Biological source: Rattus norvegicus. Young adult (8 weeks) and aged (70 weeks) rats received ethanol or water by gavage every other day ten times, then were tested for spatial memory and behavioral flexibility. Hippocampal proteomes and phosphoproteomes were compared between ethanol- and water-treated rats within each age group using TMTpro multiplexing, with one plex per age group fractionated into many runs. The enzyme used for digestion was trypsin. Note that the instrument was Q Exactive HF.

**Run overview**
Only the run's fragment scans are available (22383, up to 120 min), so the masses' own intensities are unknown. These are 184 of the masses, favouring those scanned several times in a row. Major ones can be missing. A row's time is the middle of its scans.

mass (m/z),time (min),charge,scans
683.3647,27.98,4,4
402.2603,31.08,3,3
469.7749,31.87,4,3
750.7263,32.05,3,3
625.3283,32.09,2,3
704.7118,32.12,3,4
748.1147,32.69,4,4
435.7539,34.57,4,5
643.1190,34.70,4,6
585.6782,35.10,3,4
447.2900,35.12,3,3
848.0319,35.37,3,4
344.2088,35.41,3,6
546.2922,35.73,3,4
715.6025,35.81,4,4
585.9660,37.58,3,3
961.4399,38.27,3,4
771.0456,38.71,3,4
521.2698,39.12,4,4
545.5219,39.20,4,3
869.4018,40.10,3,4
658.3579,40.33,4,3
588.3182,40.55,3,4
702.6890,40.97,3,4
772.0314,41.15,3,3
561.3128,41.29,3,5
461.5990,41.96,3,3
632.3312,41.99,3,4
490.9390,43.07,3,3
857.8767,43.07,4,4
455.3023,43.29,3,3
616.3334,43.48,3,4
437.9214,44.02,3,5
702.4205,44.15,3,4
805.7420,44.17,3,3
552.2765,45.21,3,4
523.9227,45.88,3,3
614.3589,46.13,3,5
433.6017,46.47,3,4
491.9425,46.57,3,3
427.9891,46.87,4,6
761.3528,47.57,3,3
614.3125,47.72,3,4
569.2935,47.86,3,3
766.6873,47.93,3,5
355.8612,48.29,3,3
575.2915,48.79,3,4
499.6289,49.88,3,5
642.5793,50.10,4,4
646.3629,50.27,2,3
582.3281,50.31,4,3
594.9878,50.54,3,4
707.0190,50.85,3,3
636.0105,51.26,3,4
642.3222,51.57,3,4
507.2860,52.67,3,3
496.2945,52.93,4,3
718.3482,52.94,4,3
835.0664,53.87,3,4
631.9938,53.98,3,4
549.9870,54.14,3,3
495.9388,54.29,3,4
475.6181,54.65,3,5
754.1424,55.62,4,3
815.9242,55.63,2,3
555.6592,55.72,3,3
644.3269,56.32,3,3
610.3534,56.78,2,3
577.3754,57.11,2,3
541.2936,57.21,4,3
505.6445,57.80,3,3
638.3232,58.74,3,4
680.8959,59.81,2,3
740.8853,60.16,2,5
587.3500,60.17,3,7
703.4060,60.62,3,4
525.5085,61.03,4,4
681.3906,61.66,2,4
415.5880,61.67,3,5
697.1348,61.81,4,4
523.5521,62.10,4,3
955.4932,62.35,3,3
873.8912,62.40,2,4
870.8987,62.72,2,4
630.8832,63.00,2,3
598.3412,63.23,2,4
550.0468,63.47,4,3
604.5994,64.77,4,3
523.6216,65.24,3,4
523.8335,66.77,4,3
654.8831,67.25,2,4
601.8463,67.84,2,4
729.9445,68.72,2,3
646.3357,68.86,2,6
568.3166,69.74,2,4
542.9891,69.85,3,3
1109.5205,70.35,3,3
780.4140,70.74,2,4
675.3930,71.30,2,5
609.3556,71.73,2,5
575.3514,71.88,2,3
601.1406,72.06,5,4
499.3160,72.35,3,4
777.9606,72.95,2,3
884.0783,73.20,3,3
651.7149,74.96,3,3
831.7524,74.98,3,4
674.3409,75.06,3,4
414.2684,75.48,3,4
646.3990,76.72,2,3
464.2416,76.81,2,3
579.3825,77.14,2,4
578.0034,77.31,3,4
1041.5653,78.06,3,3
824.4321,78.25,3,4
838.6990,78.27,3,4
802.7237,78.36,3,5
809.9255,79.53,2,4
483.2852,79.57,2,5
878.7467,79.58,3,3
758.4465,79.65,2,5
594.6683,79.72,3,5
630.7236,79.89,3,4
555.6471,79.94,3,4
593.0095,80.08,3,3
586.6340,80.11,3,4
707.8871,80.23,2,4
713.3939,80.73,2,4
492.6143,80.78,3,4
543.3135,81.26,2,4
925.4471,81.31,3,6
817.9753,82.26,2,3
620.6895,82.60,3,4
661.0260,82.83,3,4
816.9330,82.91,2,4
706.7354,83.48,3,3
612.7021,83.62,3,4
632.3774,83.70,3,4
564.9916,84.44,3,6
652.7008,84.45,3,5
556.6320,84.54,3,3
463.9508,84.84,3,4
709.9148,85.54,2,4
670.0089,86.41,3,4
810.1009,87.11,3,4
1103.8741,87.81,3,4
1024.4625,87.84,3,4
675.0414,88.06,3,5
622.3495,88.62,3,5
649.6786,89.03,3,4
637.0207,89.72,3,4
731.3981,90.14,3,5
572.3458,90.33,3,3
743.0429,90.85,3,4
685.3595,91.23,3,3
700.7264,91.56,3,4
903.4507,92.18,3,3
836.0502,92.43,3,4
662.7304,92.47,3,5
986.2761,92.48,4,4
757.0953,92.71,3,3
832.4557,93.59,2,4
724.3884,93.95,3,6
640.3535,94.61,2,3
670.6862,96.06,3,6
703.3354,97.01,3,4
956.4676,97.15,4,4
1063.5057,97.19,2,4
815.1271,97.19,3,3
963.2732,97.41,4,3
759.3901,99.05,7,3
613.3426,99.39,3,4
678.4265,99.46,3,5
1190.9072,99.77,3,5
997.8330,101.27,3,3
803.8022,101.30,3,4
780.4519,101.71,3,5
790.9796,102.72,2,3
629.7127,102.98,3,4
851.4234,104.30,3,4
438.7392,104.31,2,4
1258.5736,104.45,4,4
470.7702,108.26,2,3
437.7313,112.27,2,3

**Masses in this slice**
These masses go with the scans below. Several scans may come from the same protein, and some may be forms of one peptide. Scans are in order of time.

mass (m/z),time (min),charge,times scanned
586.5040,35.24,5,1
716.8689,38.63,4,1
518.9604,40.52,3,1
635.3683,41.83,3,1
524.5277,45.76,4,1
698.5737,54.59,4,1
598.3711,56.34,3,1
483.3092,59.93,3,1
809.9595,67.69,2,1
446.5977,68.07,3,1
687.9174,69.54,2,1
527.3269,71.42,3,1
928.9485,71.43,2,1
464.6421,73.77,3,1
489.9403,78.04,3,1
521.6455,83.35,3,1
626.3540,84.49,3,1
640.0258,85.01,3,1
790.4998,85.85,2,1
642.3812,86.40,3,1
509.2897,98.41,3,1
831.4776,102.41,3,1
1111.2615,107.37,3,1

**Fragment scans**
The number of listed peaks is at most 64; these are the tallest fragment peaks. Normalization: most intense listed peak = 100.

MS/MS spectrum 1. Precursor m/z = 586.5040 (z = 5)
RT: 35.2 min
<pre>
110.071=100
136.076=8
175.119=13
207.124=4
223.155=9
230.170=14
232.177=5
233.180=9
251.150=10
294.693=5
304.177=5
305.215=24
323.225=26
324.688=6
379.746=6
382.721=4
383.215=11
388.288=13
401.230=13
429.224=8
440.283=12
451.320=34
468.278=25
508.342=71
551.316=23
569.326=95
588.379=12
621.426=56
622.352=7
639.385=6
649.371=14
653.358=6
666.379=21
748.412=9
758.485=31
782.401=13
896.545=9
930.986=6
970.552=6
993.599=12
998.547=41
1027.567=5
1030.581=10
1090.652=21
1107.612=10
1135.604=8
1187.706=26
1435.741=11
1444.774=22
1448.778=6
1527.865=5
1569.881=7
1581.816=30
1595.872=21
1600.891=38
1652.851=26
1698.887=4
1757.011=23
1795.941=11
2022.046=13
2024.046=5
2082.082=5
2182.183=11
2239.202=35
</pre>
Peak identities: H immonium = 110.071; Y immonium = 136.076; y2 2+ = 294.693; tag ion = 305.215; a1 = 440.283; y1 = 451.320; b1 = 468.278; y2 = 588.379; b3 = 653.358; y3 = 748.412; b4 = 782.401; b7-H2O = 1448.778; b8 = 1581.816; b9 = 1652.851
Top candidate: (+304.21)-YQGEHK(+304.21)DDAPTC(+57.02)GIC(+57.02)HK(+304.21), 99%
Protein: Regulating synaptic membrane exocytosis protein 1 (Rims1, Q9JIR4)

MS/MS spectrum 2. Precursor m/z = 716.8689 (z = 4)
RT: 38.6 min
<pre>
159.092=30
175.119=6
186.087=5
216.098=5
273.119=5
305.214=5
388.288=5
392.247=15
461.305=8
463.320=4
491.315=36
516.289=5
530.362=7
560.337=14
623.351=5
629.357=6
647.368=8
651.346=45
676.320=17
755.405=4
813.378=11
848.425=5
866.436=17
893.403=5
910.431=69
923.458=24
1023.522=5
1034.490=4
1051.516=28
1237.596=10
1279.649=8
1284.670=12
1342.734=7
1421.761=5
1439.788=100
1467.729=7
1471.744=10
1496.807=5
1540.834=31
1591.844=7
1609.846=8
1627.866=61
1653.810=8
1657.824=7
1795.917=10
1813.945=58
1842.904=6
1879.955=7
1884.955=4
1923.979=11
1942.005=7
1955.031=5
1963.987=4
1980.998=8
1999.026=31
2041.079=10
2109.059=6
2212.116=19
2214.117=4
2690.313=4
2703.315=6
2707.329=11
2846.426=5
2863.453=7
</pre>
Peak identities: W immonium = 159.092; y1 = 175.119; QG internal = 186.087; SQ internal = 216.098; SQG internal = 273.119; tag ion = 305.214; b1 = 392.247; a2 = 463.320; b2 = 491.315; y4 = 516.289; PK(+304.21) internal = 530.362; a3 = 623.351; b3 = 651.346; y5 = 676.320; y6 = 813.378; b5-H2O = 848.425; b5 = 866.436; y7-NH3 = 893.403; y7 = 910.431; b6 = 923.458; a7 = 1023.522; b7-NH3 = 1034.490; b7 = 1051.516; b8 = 1237.596; b17-H2O 2+ = 1279.649; y8 = 1342.734; y9 = 1439.788; y10 = 1540.834; y11-H2O = 1609.846; y11 = 1627.866; y12 = 1813.945; y13-H2O = 1923.979; y13 = 1942.005; b12 = 1955.031; y14-H2O = 1980.998; y14 = 1999.026; y15-H2O = 2109.059; y16 = 2214.117
Top candidate: (+304.21)-SVC(+57.02)SQGQWSTPK(+304.21)PHC(+57.02)QVNR, 99%
Protein: Gamma-aminobutyric acid type B receptor subunit 1 (Gabbr1, Q9Z0U4)

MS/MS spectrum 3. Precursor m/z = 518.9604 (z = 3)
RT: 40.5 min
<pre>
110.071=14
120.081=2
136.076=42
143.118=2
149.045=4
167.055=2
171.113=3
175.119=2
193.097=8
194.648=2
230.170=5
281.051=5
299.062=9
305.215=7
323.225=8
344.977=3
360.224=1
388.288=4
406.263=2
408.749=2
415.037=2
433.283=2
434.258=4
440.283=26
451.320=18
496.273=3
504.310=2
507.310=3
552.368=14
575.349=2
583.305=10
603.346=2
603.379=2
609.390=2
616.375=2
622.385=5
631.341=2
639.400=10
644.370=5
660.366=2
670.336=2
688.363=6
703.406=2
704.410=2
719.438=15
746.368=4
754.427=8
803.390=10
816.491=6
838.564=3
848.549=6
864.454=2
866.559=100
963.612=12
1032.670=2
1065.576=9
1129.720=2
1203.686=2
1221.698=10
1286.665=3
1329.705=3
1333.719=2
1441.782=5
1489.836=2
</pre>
Peak identities: Y immonium = 136.076; tag ion = 305.215; y1 = 451.320; y2 = 552.368; y3-NH3 = 622.385; y3 = 639.400; y4 = 754.427
Top candidate: (+304.21)-IGYYDSTK(+304.21), 95%
Protein: Gamma-aminobutyric acid type B receptor subunit 1 (Gabbr1, Q9Z0U4)

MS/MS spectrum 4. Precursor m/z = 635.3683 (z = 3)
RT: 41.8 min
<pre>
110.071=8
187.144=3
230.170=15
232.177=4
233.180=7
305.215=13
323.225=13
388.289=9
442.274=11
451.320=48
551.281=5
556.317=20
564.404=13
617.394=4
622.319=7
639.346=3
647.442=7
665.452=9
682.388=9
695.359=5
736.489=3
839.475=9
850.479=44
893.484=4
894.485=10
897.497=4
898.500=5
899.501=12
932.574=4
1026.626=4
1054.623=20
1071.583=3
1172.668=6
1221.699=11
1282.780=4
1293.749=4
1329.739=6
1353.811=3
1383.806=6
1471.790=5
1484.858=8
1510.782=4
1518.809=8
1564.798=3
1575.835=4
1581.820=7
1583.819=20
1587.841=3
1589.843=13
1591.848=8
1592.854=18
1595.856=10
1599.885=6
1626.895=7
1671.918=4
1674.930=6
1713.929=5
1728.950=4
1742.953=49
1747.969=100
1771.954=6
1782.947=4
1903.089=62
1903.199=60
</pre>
Peak identities: tag ion = 305.215; y1 = 451.320; b2 = 551.281; b3 = 622.319; y3 = 682.388; y5 = 850.479; a4 = 1026.626; b4 = 1054.623; y6 = 1282.780; b7 = 1293.749; y7 = 1353.811; y8 = 1484.858
Top candidate: (+304.21)-DMAK(+304.21)PAAC(+57.02)K(+304.21), 99%
Protein: Regulating synaptic membrane exocytosis protein 1 (Rims1, Q9JIR4)

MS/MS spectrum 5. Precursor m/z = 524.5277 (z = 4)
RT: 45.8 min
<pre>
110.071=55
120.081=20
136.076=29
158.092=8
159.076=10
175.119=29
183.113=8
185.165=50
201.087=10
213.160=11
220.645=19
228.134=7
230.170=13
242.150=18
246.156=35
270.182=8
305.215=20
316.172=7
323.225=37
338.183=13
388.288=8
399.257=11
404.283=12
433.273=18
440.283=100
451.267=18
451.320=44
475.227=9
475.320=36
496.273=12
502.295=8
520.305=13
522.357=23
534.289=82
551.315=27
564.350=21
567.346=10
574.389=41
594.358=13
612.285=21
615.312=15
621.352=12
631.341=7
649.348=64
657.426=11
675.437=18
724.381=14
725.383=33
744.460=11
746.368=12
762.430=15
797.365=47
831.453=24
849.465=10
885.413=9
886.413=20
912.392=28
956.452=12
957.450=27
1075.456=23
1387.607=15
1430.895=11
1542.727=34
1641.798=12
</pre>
Peak identities: H immonium = 110.071; Y immonium = 136.076; y1-NH3 = 158.092; y1 = 175.119; VGA internal = 228.134; GAI internal = 242.150; y2 = 246.156; tag ion = 305.215; y4 = 475.227; b3 = 574.389; y5 = 612.285; y7 = 797.365; y8 = 912.392; y9 = 1075.456
Top candidate: (+304.21)-LVGAIVYYDGQHNDAR, 95%
Protein: Glycerol-3-phosphate dehydrogenase, mitochondrial (Gpd2, P35571)

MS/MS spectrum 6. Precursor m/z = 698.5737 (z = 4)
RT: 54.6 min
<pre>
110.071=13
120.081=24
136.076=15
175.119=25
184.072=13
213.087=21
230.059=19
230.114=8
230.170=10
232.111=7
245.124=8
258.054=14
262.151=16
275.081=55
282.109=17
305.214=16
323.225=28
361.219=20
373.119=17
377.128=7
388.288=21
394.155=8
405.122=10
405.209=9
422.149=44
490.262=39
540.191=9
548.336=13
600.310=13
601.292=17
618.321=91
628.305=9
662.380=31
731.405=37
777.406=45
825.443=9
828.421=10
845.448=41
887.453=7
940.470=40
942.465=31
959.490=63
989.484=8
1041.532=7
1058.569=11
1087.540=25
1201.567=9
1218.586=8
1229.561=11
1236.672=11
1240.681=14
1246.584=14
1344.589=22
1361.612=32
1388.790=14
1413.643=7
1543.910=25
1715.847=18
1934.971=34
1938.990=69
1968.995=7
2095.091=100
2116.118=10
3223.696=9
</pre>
Peak identities: F immonium = 120.081; Y immonium = 136.076; y1 = 175.119; DP internal = 213.087; y2-NH3 = 245.124; b2-NH3 = 258.054; y2 = 262.151; b2 = 275.081; tag ion = 305.214; y3 = 361.219; PDC(+57.02) internal = 373.119; a3 = 394.155; b3-NH3 = 405.122; b3 = 422.149; y4 = 490.262; K(+304.21)D internal = 548.336; y5-H2O = 600.310; y5-NH3 = 601.292; y5 = 618.321; DNK(+304.21) internal = 662.380; y6 = 731.405; DNK(+304.21)D internal = 777.406; YDNK(+304.21) internal = 825.443; y7-NH3 = 828.421; y7 = 845.448; y8-NH3 = 942.465; y8 = 959.490; y9-NH3 = 1041.532; y10-NH3 = 1201.567; y10 = 1218.586; b7-NH3 = 1229.561; b7 = 1246.584; b8-NH3 = 1344.589; b8 = 1361.612; y12-NH3 = 1413.643
Top candidate: C(+57.02)NFYDNK(+304.21)DPDC(+57.02)VNNLQEVSR, 99%
Protein: Carboxypeptidase (Ctsa, A6JXC2)

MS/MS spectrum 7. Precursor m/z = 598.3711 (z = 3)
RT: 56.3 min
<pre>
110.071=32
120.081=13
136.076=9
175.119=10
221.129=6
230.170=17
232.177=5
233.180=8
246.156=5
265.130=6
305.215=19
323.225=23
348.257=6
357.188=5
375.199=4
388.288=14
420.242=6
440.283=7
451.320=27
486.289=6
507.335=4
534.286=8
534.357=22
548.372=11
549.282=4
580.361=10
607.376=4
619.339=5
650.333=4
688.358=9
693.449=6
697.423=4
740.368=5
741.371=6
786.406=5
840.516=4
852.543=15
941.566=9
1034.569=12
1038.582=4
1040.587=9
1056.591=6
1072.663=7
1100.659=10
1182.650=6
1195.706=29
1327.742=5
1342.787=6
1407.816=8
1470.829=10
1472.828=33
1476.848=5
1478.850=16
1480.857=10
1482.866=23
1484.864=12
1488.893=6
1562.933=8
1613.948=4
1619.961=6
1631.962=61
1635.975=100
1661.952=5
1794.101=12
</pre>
Peak identities: F immonium = 120.081; tag ion = 305.215; y1 = 451.320; y2 = 580.361; b5 2+ = 607.376; y3 = 693.449; y4 = 840.516; b2 = 852.543; y5 = 941.566; y6-H2O = 1038.582; y6 = 1056.591; a4 = 1072.663; b4 = 1100.659; b6 = 1342.787
Top candidate: (+304.21)-K(+304.21)DTFLEK(+304.21), 90%
Protein: Vacuolar protein sorting 13 homolog C (Vps13c, A0A8I5ZMR7)

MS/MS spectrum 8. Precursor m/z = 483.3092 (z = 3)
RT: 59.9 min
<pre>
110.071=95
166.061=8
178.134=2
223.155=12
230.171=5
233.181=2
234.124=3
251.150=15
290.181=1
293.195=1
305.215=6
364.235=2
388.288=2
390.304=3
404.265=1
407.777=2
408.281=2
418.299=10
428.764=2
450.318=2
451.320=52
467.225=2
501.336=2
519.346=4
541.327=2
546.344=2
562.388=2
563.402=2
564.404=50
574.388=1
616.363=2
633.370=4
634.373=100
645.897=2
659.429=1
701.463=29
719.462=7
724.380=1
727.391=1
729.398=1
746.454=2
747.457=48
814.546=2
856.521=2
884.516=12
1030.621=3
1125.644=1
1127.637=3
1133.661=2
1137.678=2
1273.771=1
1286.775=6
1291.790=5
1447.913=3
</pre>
Peak identities: H immonium = 110.071; IH-CO internal = 223.155; IH internal = 251.150; tag ion = 305.215; IHI internal = 364.235; a1 = 390.304; y4 2+ = 407.777; y4 2+ iso1 = 408.281; b1 = 418.299; y1 = 451.320; TDIH internal = 467.225; b2-H2O = 501.336; b2 = 519.346; y2 = 564.404; b3-H2O = 616.363; b3 = 634.373; y3 = 701.463; a4 = 719.462; b4 = 747.457; y4 = 814.546; a5 = 856.521; b5 = 884.516; y6 = 1030.621; parent = 1447.913
Top candidate: (+304.21)-ITDIHIK(+304.21), 99%
Protein: Vacuolar protein sorting 13 homolog C (Vps13c, A0A8I5ZMR7)

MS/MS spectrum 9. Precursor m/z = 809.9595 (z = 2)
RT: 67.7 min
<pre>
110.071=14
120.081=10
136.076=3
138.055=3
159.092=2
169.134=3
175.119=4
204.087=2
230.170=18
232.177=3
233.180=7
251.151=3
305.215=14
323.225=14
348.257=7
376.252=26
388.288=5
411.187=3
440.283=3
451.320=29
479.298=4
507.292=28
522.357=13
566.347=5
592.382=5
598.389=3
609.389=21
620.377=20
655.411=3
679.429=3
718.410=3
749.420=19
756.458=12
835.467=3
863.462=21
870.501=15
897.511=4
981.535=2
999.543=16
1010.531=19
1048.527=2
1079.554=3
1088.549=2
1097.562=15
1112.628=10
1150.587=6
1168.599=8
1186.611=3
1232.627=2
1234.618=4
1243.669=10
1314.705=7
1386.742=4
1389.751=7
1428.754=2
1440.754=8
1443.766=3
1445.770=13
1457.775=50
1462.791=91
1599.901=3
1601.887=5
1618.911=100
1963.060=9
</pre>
Peak identities: F immonium = 120.081; tag ion = 305.215; a1 = 348.257; b1 = 376.252; y1 = 451.320; a2 = 479.298; b2 = 507.292; y2 = 522.357; a3 = 592.382; y3 = 609.389; b3 = 620.377; b4 = 749.420; y4 = 756.458; a5 = 835.467; b5 = 863.462; y5 = 870.501; y6-H2O = 981.535; y6 = 999.543; b6 = 1010.531; b7-H2O = 1079.554; b7 = 1097.562; y7 = 1112.628; b8-H2O = 1150.587; b8 = 1168.599; y8 = 1243.669; parent = 1618.911
Top candidate: (+304.21)-AMIENFSAK(+304.21), 99%
Protein: N-alpha-acetyltransferase 11 (Naa11, Q4V8K3)

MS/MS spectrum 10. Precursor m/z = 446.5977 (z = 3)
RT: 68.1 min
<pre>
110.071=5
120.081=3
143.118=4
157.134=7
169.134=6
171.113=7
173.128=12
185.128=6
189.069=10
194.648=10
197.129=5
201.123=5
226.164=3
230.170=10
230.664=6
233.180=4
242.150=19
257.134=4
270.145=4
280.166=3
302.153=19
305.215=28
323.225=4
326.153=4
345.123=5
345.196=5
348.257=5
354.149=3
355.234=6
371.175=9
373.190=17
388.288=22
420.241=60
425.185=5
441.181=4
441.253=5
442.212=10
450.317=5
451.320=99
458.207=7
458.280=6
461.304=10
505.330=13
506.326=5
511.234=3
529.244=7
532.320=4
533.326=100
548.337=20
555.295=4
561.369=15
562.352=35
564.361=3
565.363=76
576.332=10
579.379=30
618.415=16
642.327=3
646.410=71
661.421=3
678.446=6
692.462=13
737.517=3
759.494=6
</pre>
Peak identities: b2 = 189.069; y1 2+ = 226.164; GLA internal = 242.150; b3 = 302.153; tag ion = 305.215; a4 = 345.196; GLAL internal = 355.234; b4 = 373.190; y1 = 451.320; y2-NH3 = 548.337; b6-H2O = 555.295; y2 = 565.363; b7-H2O = 642.327; y3-NH3 = 661.421; y3 = 678.446
Top candidate: MGLALSSLNK(+304.21), 99%
Protein: Small glutamine-rich tetratricopeptide repeat-containing protein alpha (Sgta, O70593)

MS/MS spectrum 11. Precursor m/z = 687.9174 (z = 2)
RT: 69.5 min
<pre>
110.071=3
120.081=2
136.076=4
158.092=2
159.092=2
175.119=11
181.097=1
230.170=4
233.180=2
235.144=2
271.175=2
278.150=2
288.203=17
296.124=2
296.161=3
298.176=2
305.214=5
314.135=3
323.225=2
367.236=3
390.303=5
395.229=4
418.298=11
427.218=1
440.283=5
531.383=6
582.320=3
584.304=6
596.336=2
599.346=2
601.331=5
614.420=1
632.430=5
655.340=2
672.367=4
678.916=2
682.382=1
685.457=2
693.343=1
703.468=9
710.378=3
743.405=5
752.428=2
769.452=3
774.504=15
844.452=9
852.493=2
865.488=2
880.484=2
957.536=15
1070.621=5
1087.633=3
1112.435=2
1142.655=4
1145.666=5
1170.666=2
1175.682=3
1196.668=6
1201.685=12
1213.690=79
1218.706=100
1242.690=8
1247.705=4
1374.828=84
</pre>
Peak identities: y1-NH3 = 158.092; y1 = 175.119; y2-NH3 = 271.175; y2 = 288.203; PSE-H2O internal = 296.124; tag ion = 305.214; PSE internal = 314.135; a1 = 390.303; b1 = 418.298; PSEL internal = 427.218; b2 = 531.383; y5-NH3 = 584.304; y5 = 601.331; b3-H2O = 614.420; b3 = 632.430; y6-NH3 = 655.340; y6 = 672.367; parent-H2O 2+ = 678.916; b4-H2O = 685.457; b4 = 703.468; y7 = 743.405; b5 = 774.504; y8 = 844.452; y9 = 957.536; b8 = 1087.633; parent = 1374.828
Top candidate: (+304.21)-LLTAAPSELR, 99%
Protein: Friend virus susceptibility 1 (Fv1, F1LMA5)

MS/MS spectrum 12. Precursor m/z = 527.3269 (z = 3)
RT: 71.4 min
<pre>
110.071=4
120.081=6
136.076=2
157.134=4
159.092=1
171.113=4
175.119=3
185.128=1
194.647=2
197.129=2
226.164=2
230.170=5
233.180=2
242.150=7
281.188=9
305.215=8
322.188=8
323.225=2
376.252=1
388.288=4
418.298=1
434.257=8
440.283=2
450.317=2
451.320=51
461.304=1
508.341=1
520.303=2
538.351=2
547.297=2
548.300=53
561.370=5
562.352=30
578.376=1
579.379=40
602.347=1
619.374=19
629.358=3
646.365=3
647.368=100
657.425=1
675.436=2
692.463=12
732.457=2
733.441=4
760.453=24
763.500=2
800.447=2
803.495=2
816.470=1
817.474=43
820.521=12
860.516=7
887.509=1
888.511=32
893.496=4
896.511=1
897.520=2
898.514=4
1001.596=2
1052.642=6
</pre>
Peak identities: AL-CO internal = 157.134; LG internal = 171.113; AL internal = 185.128; y1 2+ = 226.164; LQ internal = 242.150; tag ion = 305.215; b1 = 434.257; y1 = 451.320; a2 = 520.303; b2 = 548.300; y2-H2O = 561.370; y2-NH3 = 562.352; y2 = 579.379; a3 = 619.374; b3-H2O = 629.358; b3 = 647.368; y3-NH3 = 675.436; y3 = 692.463; a4 = 732.457; b4 = 760.453; y4 = 763.500; b5-NH3 = 800.447; y5-NH3 = 803.495; b5 = 817.474; y5 = 820.521; a6 = 860.516; b6 = 888.511; b7 = 1001.596
Top candidate: (+304.21)-ENVLGALQK(+304.21), 99%
Protein: LisH domain-containing protein ARMC9 (Armc9, A1A5P5)

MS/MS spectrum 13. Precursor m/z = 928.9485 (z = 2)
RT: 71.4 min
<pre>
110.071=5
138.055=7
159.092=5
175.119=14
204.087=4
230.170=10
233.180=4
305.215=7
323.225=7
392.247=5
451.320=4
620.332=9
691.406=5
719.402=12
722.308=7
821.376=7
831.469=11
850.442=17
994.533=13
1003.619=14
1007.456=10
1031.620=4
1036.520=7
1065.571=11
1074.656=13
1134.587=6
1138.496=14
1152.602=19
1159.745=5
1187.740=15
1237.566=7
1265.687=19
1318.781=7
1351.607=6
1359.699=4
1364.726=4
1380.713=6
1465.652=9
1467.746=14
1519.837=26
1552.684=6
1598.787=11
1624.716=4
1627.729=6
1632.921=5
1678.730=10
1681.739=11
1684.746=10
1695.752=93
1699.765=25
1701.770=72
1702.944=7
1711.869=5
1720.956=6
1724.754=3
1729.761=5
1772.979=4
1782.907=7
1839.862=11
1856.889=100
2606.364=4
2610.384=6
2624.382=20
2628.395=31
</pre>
Peak identities: W immonium = 159.092; y1 = 175.119; tag ion = 305.215; b1 = 392.247; b3 = 620.332; a4 = 691.406; b4 = 719.402; y5 = 722.308; y6 = 821.376; b5 = 850.442; y7 = 1007.456; b6 = 1036.520; y8 = 1138.496; y9 = 1237.566; y10 = 1351.607; y11 = 1465.652; parent = 1856.889
Top candidate: (+304.21)-SNNVMWVC(+57.02)NLC(+57.02)R, 99%
Protein: a variant or close relative of Regulating synaptic membrane exocytosis protein 1 (Rims1, Q9JIR4)
Probably co-isolated: (+304.21)-K(+304.21)HEALMSDLSAYGSSIQALR (3+), giving y8 = 831.469; y9 = 994.533; b3 = 1003.619; y10 = 1065.571; b4 = 1074.656; y11 = 1152.602; b5 = 1187.740; y12 = 1265.687; b6 = 1318.781; y13 = 1380.713; y14 = 1467.746; y15 = 1598.787; y16 = 1711.869; b10 = 1720.956; y17 = 1782.907

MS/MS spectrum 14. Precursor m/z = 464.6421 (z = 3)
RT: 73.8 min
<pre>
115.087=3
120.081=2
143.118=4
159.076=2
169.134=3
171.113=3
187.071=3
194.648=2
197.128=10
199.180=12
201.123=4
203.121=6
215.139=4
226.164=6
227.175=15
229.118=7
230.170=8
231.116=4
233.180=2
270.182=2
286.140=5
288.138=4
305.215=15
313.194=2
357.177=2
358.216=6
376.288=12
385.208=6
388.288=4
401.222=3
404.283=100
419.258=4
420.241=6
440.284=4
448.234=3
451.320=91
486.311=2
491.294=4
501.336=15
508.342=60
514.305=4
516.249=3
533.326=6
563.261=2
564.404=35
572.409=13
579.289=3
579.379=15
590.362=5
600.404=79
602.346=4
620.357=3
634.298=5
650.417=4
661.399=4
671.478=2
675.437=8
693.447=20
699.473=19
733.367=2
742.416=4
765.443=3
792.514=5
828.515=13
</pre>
Peak identities: PV-CO internal = 169.134; PV internal = 197.128; VE-CO internal = 201.123; y1 2+ = 226.164; VE internal = 229.118; tag ion = 305.215; a1 = 376.288; b1 = 404.283; y1 = 451.320; y6-NH3 2+ = 486.311; b2 = 501.336; y2 = 564.404; a3 = 572.409; b3 = 600.404; a4 = 671.478; y3-H2O = 675.437; y3 = 693.447; b4 = 699.473; y4 = 792.514; b5 = 828.515
Top candidate: (+304.21)-VPVVEIK(+304.21), 99%
Protein: Vacuolar protein sorting 13 homolog C (Vps13c, A0A8I5ZMR7)

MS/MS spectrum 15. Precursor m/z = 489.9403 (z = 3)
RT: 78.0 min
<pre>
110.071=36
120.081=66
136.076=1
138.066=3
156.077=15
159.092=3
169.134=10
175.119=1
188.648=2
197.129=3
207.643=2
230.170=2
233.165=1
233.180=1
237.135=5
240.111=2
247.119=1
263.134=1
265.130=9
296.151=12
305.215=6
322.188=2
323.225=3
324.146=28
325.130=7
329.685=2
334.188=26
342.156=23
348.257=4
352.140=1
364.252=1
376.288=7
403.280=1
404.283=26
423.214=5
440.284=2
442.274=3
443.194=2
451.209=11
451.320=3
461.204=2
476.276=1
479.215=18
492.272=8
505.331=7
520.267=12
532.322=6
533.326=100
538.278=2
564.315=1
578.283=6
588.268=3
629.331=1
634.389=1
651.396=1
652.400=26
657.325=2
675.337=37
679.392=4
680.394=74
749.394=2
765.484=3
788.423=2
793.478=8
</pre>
Peak identities: H immonium = 110.071; F immonium = 120.081; y1-H2O = 138.066; y1 = 156.077; W immonium = 159.092; PV-CO internal = 169.134; PV internal = 197.129; VH internal = 237.135; y3 2+ = 240.111; tag ion = 305.215; y2-H2O = 324.146; PVH internal = 334.188; y2 = 342.156; a1 = 376.288; b1 = 404.283; VHW internal = 423.214; y3-H2O = 461.204; y3 = 479.215; a2 = 505.331; PVHW internal = 520.267; b2 = 533.326; y4 = 578.283; a3 = 652.400; y5 = 675.337; b3 = 680.394; a4 = 765.484; y6 = 788.423; b4 = 793.478
Top candidate: (+304.21)-VEFLPVHWH, 99%
Protein: SEC23-interacting protein (Sec23ip, A6IA18)

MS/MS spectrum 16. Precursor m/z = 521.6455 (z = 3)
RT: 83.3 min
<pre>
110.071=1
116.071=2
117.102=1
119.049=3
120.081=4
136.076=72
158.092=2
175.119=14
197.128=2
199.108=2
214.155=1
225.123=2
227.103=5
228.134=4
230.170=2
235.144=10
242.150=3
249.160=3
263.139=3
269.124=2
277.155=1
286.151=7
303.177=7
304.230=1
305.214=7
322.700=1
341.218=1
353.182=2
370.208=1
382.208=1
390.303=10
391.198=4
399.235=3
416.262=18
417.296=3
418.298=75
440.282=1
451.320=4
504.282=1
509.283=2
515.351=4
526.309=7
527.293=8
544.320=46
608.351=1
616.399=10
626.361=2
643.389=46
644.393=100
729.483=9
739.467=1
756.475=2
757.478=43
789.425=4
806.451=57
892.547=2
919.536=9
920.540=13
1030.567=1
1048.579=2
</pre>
Peak identities: Y immonium = 136.076; y1-NH3 = 158.092; y1 = 175.119; PE-CO internal = 199.108; QL-CO internal = 214.155; PE internal = 227.103; VQ internal = 228.134; YV-CO internal = 235.144; QL internal = 242.150; IY-CO internal = 249.160; YV internal = 263.139; IY internal = 277.155; y2-NH3 = 286.151; y2 = 303.177; tag ion = 305.214; VQL internal = 341.218; QLQ internal = 370.208; a1 = 390.303; YVQ internal = 391.198; y3-NH3 = 399.235; y3 = 416.262; b1 = 418.298; IYVQ internal = 504.282; b2 = 515.351; y4-H2O = 526.309; y4-NH3 = 527.293; y4 = 544.320; a3 = 616.399; y5-NH3 = 626.361; y5 = 643.389; b3 = 644.393; a4 = 729.483; b4-H2O = 739.467; b4 = 757.478; y6-NH3 = 789.425; y6 = 806.451; a5 = 892.547; y7 = 919.536; b5 = 920.540; y8-H2O = 1030.567; y8 = 1048.579
Top candidate: (+304.21)-LPEIYVQLQR, 99%
Protein: EH-domain containing 4 (Ehd4, Q8R3Z7)

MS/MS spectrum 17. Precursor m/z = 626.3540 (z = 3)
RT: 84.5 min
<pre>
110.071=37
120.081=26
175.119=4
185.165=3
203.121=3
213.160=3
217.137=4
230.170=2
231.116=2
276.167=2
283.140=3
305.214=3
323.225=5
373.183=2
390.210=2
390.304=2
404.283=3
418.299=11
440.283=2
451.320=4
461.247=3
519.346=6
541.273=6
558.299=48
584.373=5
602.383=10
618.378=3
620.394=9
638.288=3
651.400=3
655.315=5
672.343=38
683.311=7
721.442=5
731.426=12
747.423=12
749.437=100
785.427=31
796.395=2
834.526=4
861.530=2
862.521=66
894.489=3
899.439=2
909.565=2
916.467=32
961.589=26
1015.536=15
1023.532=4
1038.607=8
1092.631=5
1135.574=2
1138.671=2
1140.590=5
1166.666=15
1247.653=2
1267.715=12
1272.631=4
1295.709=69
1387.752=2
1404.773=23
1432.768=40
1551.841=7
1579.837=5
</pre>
Peak identities: y1 = 175.119; IV-CO internal = 185.165; VM-CO internal = 203.121; IV internal = 213.160; VM internal = 231.116; y2 = 276.167; NPA internal = 283.140; tag ion = 305.214; y3-NH3 = 373.183; y3 = 390.210; a1 = 390.304; b1 = 418.299; y4 = 461.247; b2 = 519.346; y5-NH3 = 541.273; y5 = 558.299; b3-H2O = 602.383; b3 = 620.394; y6-NH3 = 655.315; y6 = 672.343; a4 = 721.442; b4-H2O = 731.426; b4 = 749.437; y7 = 785.427; a5 = 834.526; b5 = 862.521; y8-NH3 = 899.439; y8 = 916.467; b6 = 961.589; y9 = 1015.536; b7 = 1092.631
Top candidate: (+304.21)-ITTEIVMLNPANTR, 99%
Protein: Gamma-aminobutyric acid type B receptor subunit 1 (Gabbr1, Q9Z0U4)

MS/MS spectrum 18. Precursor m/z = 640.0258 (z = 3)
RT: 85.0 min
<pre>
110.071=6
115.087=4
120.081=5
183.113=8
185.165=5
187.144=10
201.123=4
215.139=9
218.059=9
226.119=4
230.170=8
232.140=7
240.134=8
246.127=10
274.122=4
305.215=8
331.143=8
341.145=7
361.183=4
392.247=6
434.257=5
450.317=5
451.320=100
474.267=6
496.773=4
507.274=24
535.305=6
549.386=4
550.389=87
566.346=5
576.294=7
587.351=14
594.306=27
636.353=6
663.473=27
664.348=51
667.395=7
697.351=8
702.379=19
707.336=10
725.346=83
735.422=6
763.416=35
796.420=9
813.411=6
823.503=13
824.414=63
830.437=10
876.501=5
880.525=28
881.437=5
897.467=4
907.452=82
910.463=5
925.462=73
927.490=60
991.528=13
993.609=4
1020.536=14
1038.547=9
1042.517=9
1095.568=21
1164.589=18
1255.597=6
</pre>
Peak identities: VT-H2O internal = 183.113; TL-CO internal = 187.144; VT internal = 201.123; TL internal = 215.139; GC(+57.02) internal = 218.059; C(+57.02)L-CO internal = 246.127; C(+57.02)L internal = 274.122; tag ion = 305.215; LGC(+57.02) internal = 331.143; b1 = 392.247; y1 = 451.320; b2 = 507.274; y2 = 550.389; b3-H2O = 576.294; b3 = 594.306; y3 = 663.473; a4 = 697.351; b4-H2O = 707.336; b4 = 725.346; a5 = 796.420; y4 = 823.503; b5 = 824.414; y5 = 880.525; a6 = 897.467; b6-H2O = 907.452; b6 = 925.462; y6 = 993.609; b7-H2O = 1020.536; b7 = 1038.547; b8 = 1095.568; b9 = 1255.597
Top candidate: (+304.21)-SN(+0.98)SMVTLGC(+57.02)LVK(+304.21), 99%
Protein: Ig gamma-2A chain C region (Igg-2a, P20760) (or a close relative)

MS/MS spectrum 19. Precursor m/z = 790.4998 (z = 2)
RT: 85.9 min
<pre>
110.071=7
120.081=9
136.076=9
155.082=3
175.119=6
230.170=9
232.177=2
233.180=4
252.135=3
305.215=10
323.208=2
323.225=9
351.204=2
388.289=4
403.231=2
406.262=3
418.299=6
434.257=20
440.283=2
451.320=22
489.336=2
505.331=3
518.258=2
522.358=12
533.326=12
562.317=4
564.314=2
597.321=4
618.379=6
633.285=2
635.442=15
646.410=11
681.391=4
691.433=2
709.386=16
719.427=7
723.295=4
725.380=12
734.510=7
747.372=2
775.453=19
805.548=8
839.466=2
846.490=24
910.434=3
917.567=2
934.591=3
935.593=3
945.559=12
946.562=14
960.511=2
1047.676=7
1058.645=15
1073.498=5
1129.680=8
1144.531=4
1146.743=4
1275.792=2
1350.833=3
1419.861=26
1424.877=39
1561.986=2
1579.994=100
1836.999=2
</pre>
Peak identities: tag ion = 305.215; a1 = 406.262; b1 = 434.257; y1 = 451.320; a2 = 505.331; y2 = 522.358; b2 = 533.326; y3 = 635.442; b3 = 646.410; y4 = 734.510; b4 = 775.453; y5 = 805.548; b5 = 846.490; y6-NH3 = 917.567; y6 = 934.591; y6 iso1 = 935.593; b6 = 945.559; y7 = 1047.676; b7 = 1058.645; b8 = 1129.680; y8 = 1146.743; parent = 1579.994
Top candidate: (+304.21)-EVLEAVLAK(+304.21), 99%
Protein: Fucose kinase (Fcsk, A0ABK0LNN2)

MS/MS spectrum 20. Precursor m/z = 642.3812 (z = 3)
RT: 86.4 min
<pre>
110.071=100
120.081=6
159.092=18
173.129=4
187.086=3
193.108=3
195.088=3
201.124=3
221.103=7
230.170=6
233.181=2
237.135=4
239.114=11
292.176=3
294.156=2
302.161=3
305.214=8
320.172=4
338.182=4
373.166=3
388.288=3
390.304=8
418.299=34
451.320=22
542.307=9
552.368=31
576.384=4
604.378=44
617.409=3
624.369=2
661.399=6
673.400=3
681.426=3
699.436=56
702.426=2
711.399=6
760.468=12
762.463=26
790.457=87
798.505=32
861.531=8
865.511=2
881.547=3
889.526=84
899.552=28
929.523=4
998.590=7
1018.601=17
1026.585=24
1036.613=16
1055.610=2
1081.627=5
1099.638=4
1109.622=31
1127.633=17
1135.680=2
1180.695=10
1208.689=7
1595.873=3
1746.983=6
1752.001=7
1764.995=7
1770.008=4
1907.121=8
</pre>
Peak identities: H immonium = 110.071; F immonium = 120.081; W immonium = 159.092; TV-CO internal = 173.129; TV internal = 201.124; HT-H2O internal = 221.103; VH internal = 237.135; HT internal = 239.114; tag ion = 305.214; VHT-H2O internal = 320.172; VHT internal = 338.182; WW internal = 373.166; a1 = 390.304; b1 = 418.299; y1 = 451.320; y2 = 552.368; a2 = 576.384; b2 = 604.378; y3-H2O = 681.426; y3 = 699.436; a3 = 762.463; b3 = 790.457; y4 = 798.505; a4 = 861.531; y5-H2O = 881.547; b4 = 889.526; y5 = 899.552; a5 = 998.590; y6-H2O = 1018.601; b5 = 1026.585; y6 = 1036.613; a6 = 1099.638; b6-H2O = 1109.622; b6 = 1127.633; y7 = 1135.680; b7-H2O = 1208.689
Top candidate: (+304.21)-IWWVHTVFTK(+304.21), 99%
Protein: Gamma-aminobutyric acid type B receptor subunit 1 (Gabbr1, Q9Z0U4)

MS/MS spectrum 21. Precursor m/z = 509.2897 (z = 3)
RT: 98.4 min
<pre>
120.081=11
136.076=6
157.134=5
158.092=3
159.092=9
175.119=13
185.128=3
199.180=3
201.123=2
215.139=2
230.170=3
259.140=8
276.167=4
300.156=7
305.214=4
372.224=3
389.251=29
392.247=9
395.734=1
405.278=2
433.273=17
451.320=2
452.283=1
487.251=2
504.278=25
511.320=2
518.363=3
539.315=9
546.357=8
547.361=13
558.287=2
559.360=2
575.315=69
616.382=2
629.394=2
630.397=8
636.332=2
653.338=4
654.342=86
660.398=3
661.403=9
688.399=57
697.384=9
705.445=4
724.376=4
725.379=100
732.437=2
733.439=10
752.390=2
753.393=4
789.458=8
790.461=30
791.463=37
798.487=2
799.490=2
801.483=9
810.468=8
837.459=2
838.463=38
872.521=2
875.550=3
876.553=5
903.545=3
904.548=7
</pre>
Peak identities: F immonium = 120.081; AL-CO internal = 157.134; y1-NH3 = 158.092; y1 = 175.119; AL internal = 185.128; LT internal = 215.139; y2-NH3 = 259.140; y2 = 276.167; DAL internal = 300.156; tag ion = 305.214; y3-NH3 = 372.224; y3 = 389.251; b1 = 392.247; y4-NH3 = 487.251; y4 = 504.278; a2 = 511.320; b2 = 539.315; y5-NH3 = 558.287; y5 = 575.315; b3-H2O = 636.332; b3 = 654.342; y6 = 688.399; a4 = 697.384; b4 = 725.379; y7 = 801.483; a5 = 810.468; b5 = 838.463; y8 = 872.521
Top candidate: (+304.21)-SFDALLADLTR, 99%
Protein: Neuronal migration protein doublecortin (Dcx, Q9ESI7)

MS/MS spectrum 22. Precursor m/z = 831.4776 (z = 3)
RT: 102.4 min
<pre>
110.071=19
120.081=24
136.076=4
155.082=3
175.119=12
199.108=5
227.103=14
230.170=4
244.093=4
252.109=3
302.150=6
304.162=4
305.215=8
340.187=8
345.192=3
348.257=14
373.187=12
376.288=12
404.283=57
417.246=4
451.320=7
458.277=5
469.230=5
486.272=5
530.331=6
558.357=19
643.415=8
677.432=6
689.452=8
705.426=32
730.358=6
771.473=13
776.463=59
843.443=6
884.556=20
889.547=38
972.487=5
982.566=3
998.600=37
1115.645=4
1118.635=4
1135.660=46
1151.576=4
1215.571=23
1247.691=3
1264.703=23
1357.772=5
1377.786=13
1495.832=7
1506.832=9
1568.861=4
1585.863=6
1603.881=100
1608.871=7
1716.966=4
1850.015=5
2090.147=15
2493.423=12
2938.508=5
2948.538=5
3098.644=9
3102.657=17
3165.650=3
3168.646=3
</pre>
Peak identities: H immonium = 110.071; F immonium = 120.081; PG internal = 155.082; y1 = 175.119; PE-CO internal = 199.108; PE internal = 227.103; HN internal = 252.109; PGF internal = 302.150; y2 = 304.162; tag ion = 305.215; LPE internal = 340.187; PGFA internal = 373.187; a1 = 376.288; b1 = 404.283; y3 = 417.246; PELE internal = 469.230; PGFAL internal = 486.272; y4 = 530.331; b3 = 558.357; y5 = 643.415; a4 = 677.432; b4 = 705.426; y6 = 771.473; b5 = 776.463; y7 = 884.556; b6 = 889.547; y8 = 998.600; b8 = 1115.645; y9-NH3 = 1118.635; y9 = 1135.660; y10 = 1264.703; b10 = 1357.772; y11 = 1377.786; y12 = 1506.832; y13-H2O = 1585.863; y13 = 1603.881; b12 = 1608.871; y14 = 1716.966; b14 = 1850.015
Top candidate: (+304.21)-VPGFALPELEHNLQLLIER, 99%
Protein: Tuftelin-interacting protein 11 (Tfip11, Q5U2Y6)

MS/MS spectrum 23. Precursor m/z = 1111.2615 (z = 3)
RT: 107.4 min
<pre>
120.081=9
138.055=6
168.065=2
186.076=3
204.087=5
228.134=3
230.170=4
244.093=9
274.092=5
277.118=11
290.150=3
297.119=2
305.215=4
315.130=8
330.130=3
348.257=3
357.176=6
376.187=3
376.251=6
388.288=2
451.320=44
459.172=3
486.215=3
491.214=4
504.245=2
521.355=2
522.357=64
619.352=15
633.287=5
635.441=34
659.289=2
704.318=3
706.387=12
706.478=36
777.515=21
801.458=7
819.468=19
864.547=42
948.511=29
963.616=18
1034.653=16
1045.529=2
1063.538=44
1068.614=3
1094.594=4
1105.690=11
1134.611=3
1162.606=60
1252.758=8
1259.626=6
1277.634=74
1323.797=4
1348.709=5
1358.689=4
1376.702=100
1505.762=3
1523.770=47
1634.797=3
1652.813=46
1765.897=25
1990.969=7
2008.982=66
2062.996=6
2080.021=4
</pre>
Peak identities: F immonium = 120.081; IN internal = 228.134; NE internal = 244.093; FE internal = 277.118; AFA internal = 290.150; NEA-H2O internal = 297.119; tag ion = 305.215; NEA internal = 315.130; DVD internal = 330.130; a1 = 348.257; EIN internal = 357.176; VFE internal = 376.187; b1 = 376.251; y1 = 451.320; EDVD internal = 459.172; DVFE internal = 491.214; FEIN internal = 504.245; y2 = 522.357; b3 = 619.352; y3 = 635.441; b4 = 706.387; y4 = 706.478; y5 = 777.515; b5-H2O = 801.458; b5 = 819.468; y6 = 864.547; b6 = 948.511; y7 = 963.616; y8 = 1034.653; b7-H2O = 1045.529; b7 = 1063.538; y9 = 1105.690; a8 = 1134.611; b8 = 1162.606; y10 = 1252.758; b9-H2O = 1259.626; b9 = 1277.634; y11 = 1323.797; y23-NH3 2+ = 1348.709; b10-H2O = 1358.689; b10 = 1376.702; b11-H2O = 1505.762; b11 = 1523.770; b12-H2O = 1634.797; b12 = 1652.813; b13 = 1765.897; b15-H2O = 1990.969; b15 = 2008.982; b16-NH3 = 2062.996; b16 = 2080.021
Top candidate: (+304.21)-AGWSLEDVDVFEINEAFAAVSAAIAK(+304.21), 99%
Protein: Acetyl-CoA acetyltransferase, cytosolic (Acat2, Q5XI22)

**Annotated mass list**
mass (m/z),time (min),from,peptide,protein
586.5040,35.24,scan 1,(+304.21)-YQGEHK(+304.21)DDAPTC(+57.02)GIC(+57.02)HK(+304.21),Rims1
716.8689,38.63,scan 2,(+304.21)-SVC(+57.02)SQGQWSTPK(+304.21)PHC(+57.02)QVNR,Gabbr1
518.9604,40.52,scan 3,(+304.21)-IGYYDSTK(+304.21),Gabbr1
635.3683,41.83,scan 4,(+304.21)-DMAK(+304.21)PAAC(+57.02)K(+304.21),Rims1
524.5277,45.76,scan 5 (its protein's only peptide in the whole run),(+304.21)-LVGAIVYYDGQHNDAR,Gpd2 (rests on one peptide)
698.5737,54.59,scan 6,C(+57.02)NFYDNK(+304.21)DPDC(+57.02)VNNLQEVSR,Ctsa
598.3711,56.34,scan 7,(+304.21)-K(+304.21)DTFLEK(+304.21),Vps13c
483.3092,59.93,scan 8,(+304.21)-ITDIHIK(+304.21),Vps13c
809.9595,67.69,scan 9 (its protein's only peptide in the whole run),(+304.21)-AMIENFSAK(+304.21),Naa11 (rests on one peptide)
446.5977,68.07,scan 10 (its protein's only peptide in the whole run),MGLALSSLNK(+304.21),Sgta (rests on one peptide)
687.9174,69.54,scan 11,(+304.21)-LLTAAPSELR,Fv1
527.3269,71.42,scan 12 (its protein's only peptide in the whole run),(+304.21)-ENVLGALQK(+304.21),Armc9 (rests on one peptide)
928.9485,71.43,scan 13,(+304.21)-SNNVMWVC(+57.02)NLC(+57.02)R,a variant or close relative of Rims1
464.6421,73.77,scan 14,(+304.21)-VPVVEIK(+304.21),Vps13c
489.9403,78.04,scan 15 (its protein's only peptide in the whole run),(+304.21)-VEFLPVHWH,Sec23ip (rests on one peptide)
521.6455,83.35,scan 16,(+304.21)-LPEIYVQLQR,Ehd4
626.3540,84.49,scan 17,(+304.21)-ITTEIVMLNPANTR,Gabbr1
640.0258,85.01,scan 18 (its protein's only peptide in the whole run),(+304.21)-SN(+0.98)SMVTLGC(+57.02)LVK(+304.21),Igg-2a (or a close relative) (rests on one peptide)
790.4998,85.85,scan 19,(+304.21)-EVLEAVLAK(+304.21),Fcsk
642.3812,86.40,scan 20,(+304.21)-IWWVHTVFTK(+304.21),Gabbr1
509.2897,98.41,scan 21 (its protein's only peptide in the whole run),(+304.21)-SFDALLADLTR,Dcx (rests on one peptide)
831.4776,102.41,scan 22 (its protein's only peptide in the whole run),(+304.21)-VPGFALPELEHNLQLLIER,Tfip11 (rests on one peptide)
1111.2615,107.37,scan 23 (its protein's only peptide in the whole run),(+304.21)-AGWSLEDVDVFEINEAFAAVSAAIAK(+304.21),Acat2 (rests on one peptide)

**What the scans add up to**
- Scans 1, 4 and 13: 3 peptides of Regulating synaptic membrane exocytosis protein 1 (Rims1, Q9JIR4) or of its close relatives.
- Scans 2, 3, 17 and 20: 4 peptides of Gamma-aminobutyric acid type B receptor subunit 1 (Gabbr1, Q9Z0U4). These scans cover residues 142-160, 422-435, 549-556 and 684-693 of its 960 residues.
- Scans 7, 8 and 14: 3 peptides of Vacuolar protein sorting 13 homolog C (Vps13c, A0A8I5ZMR7). These scans cover residues 156-162, 175-181 and 1314-1320 of its 3718 residues.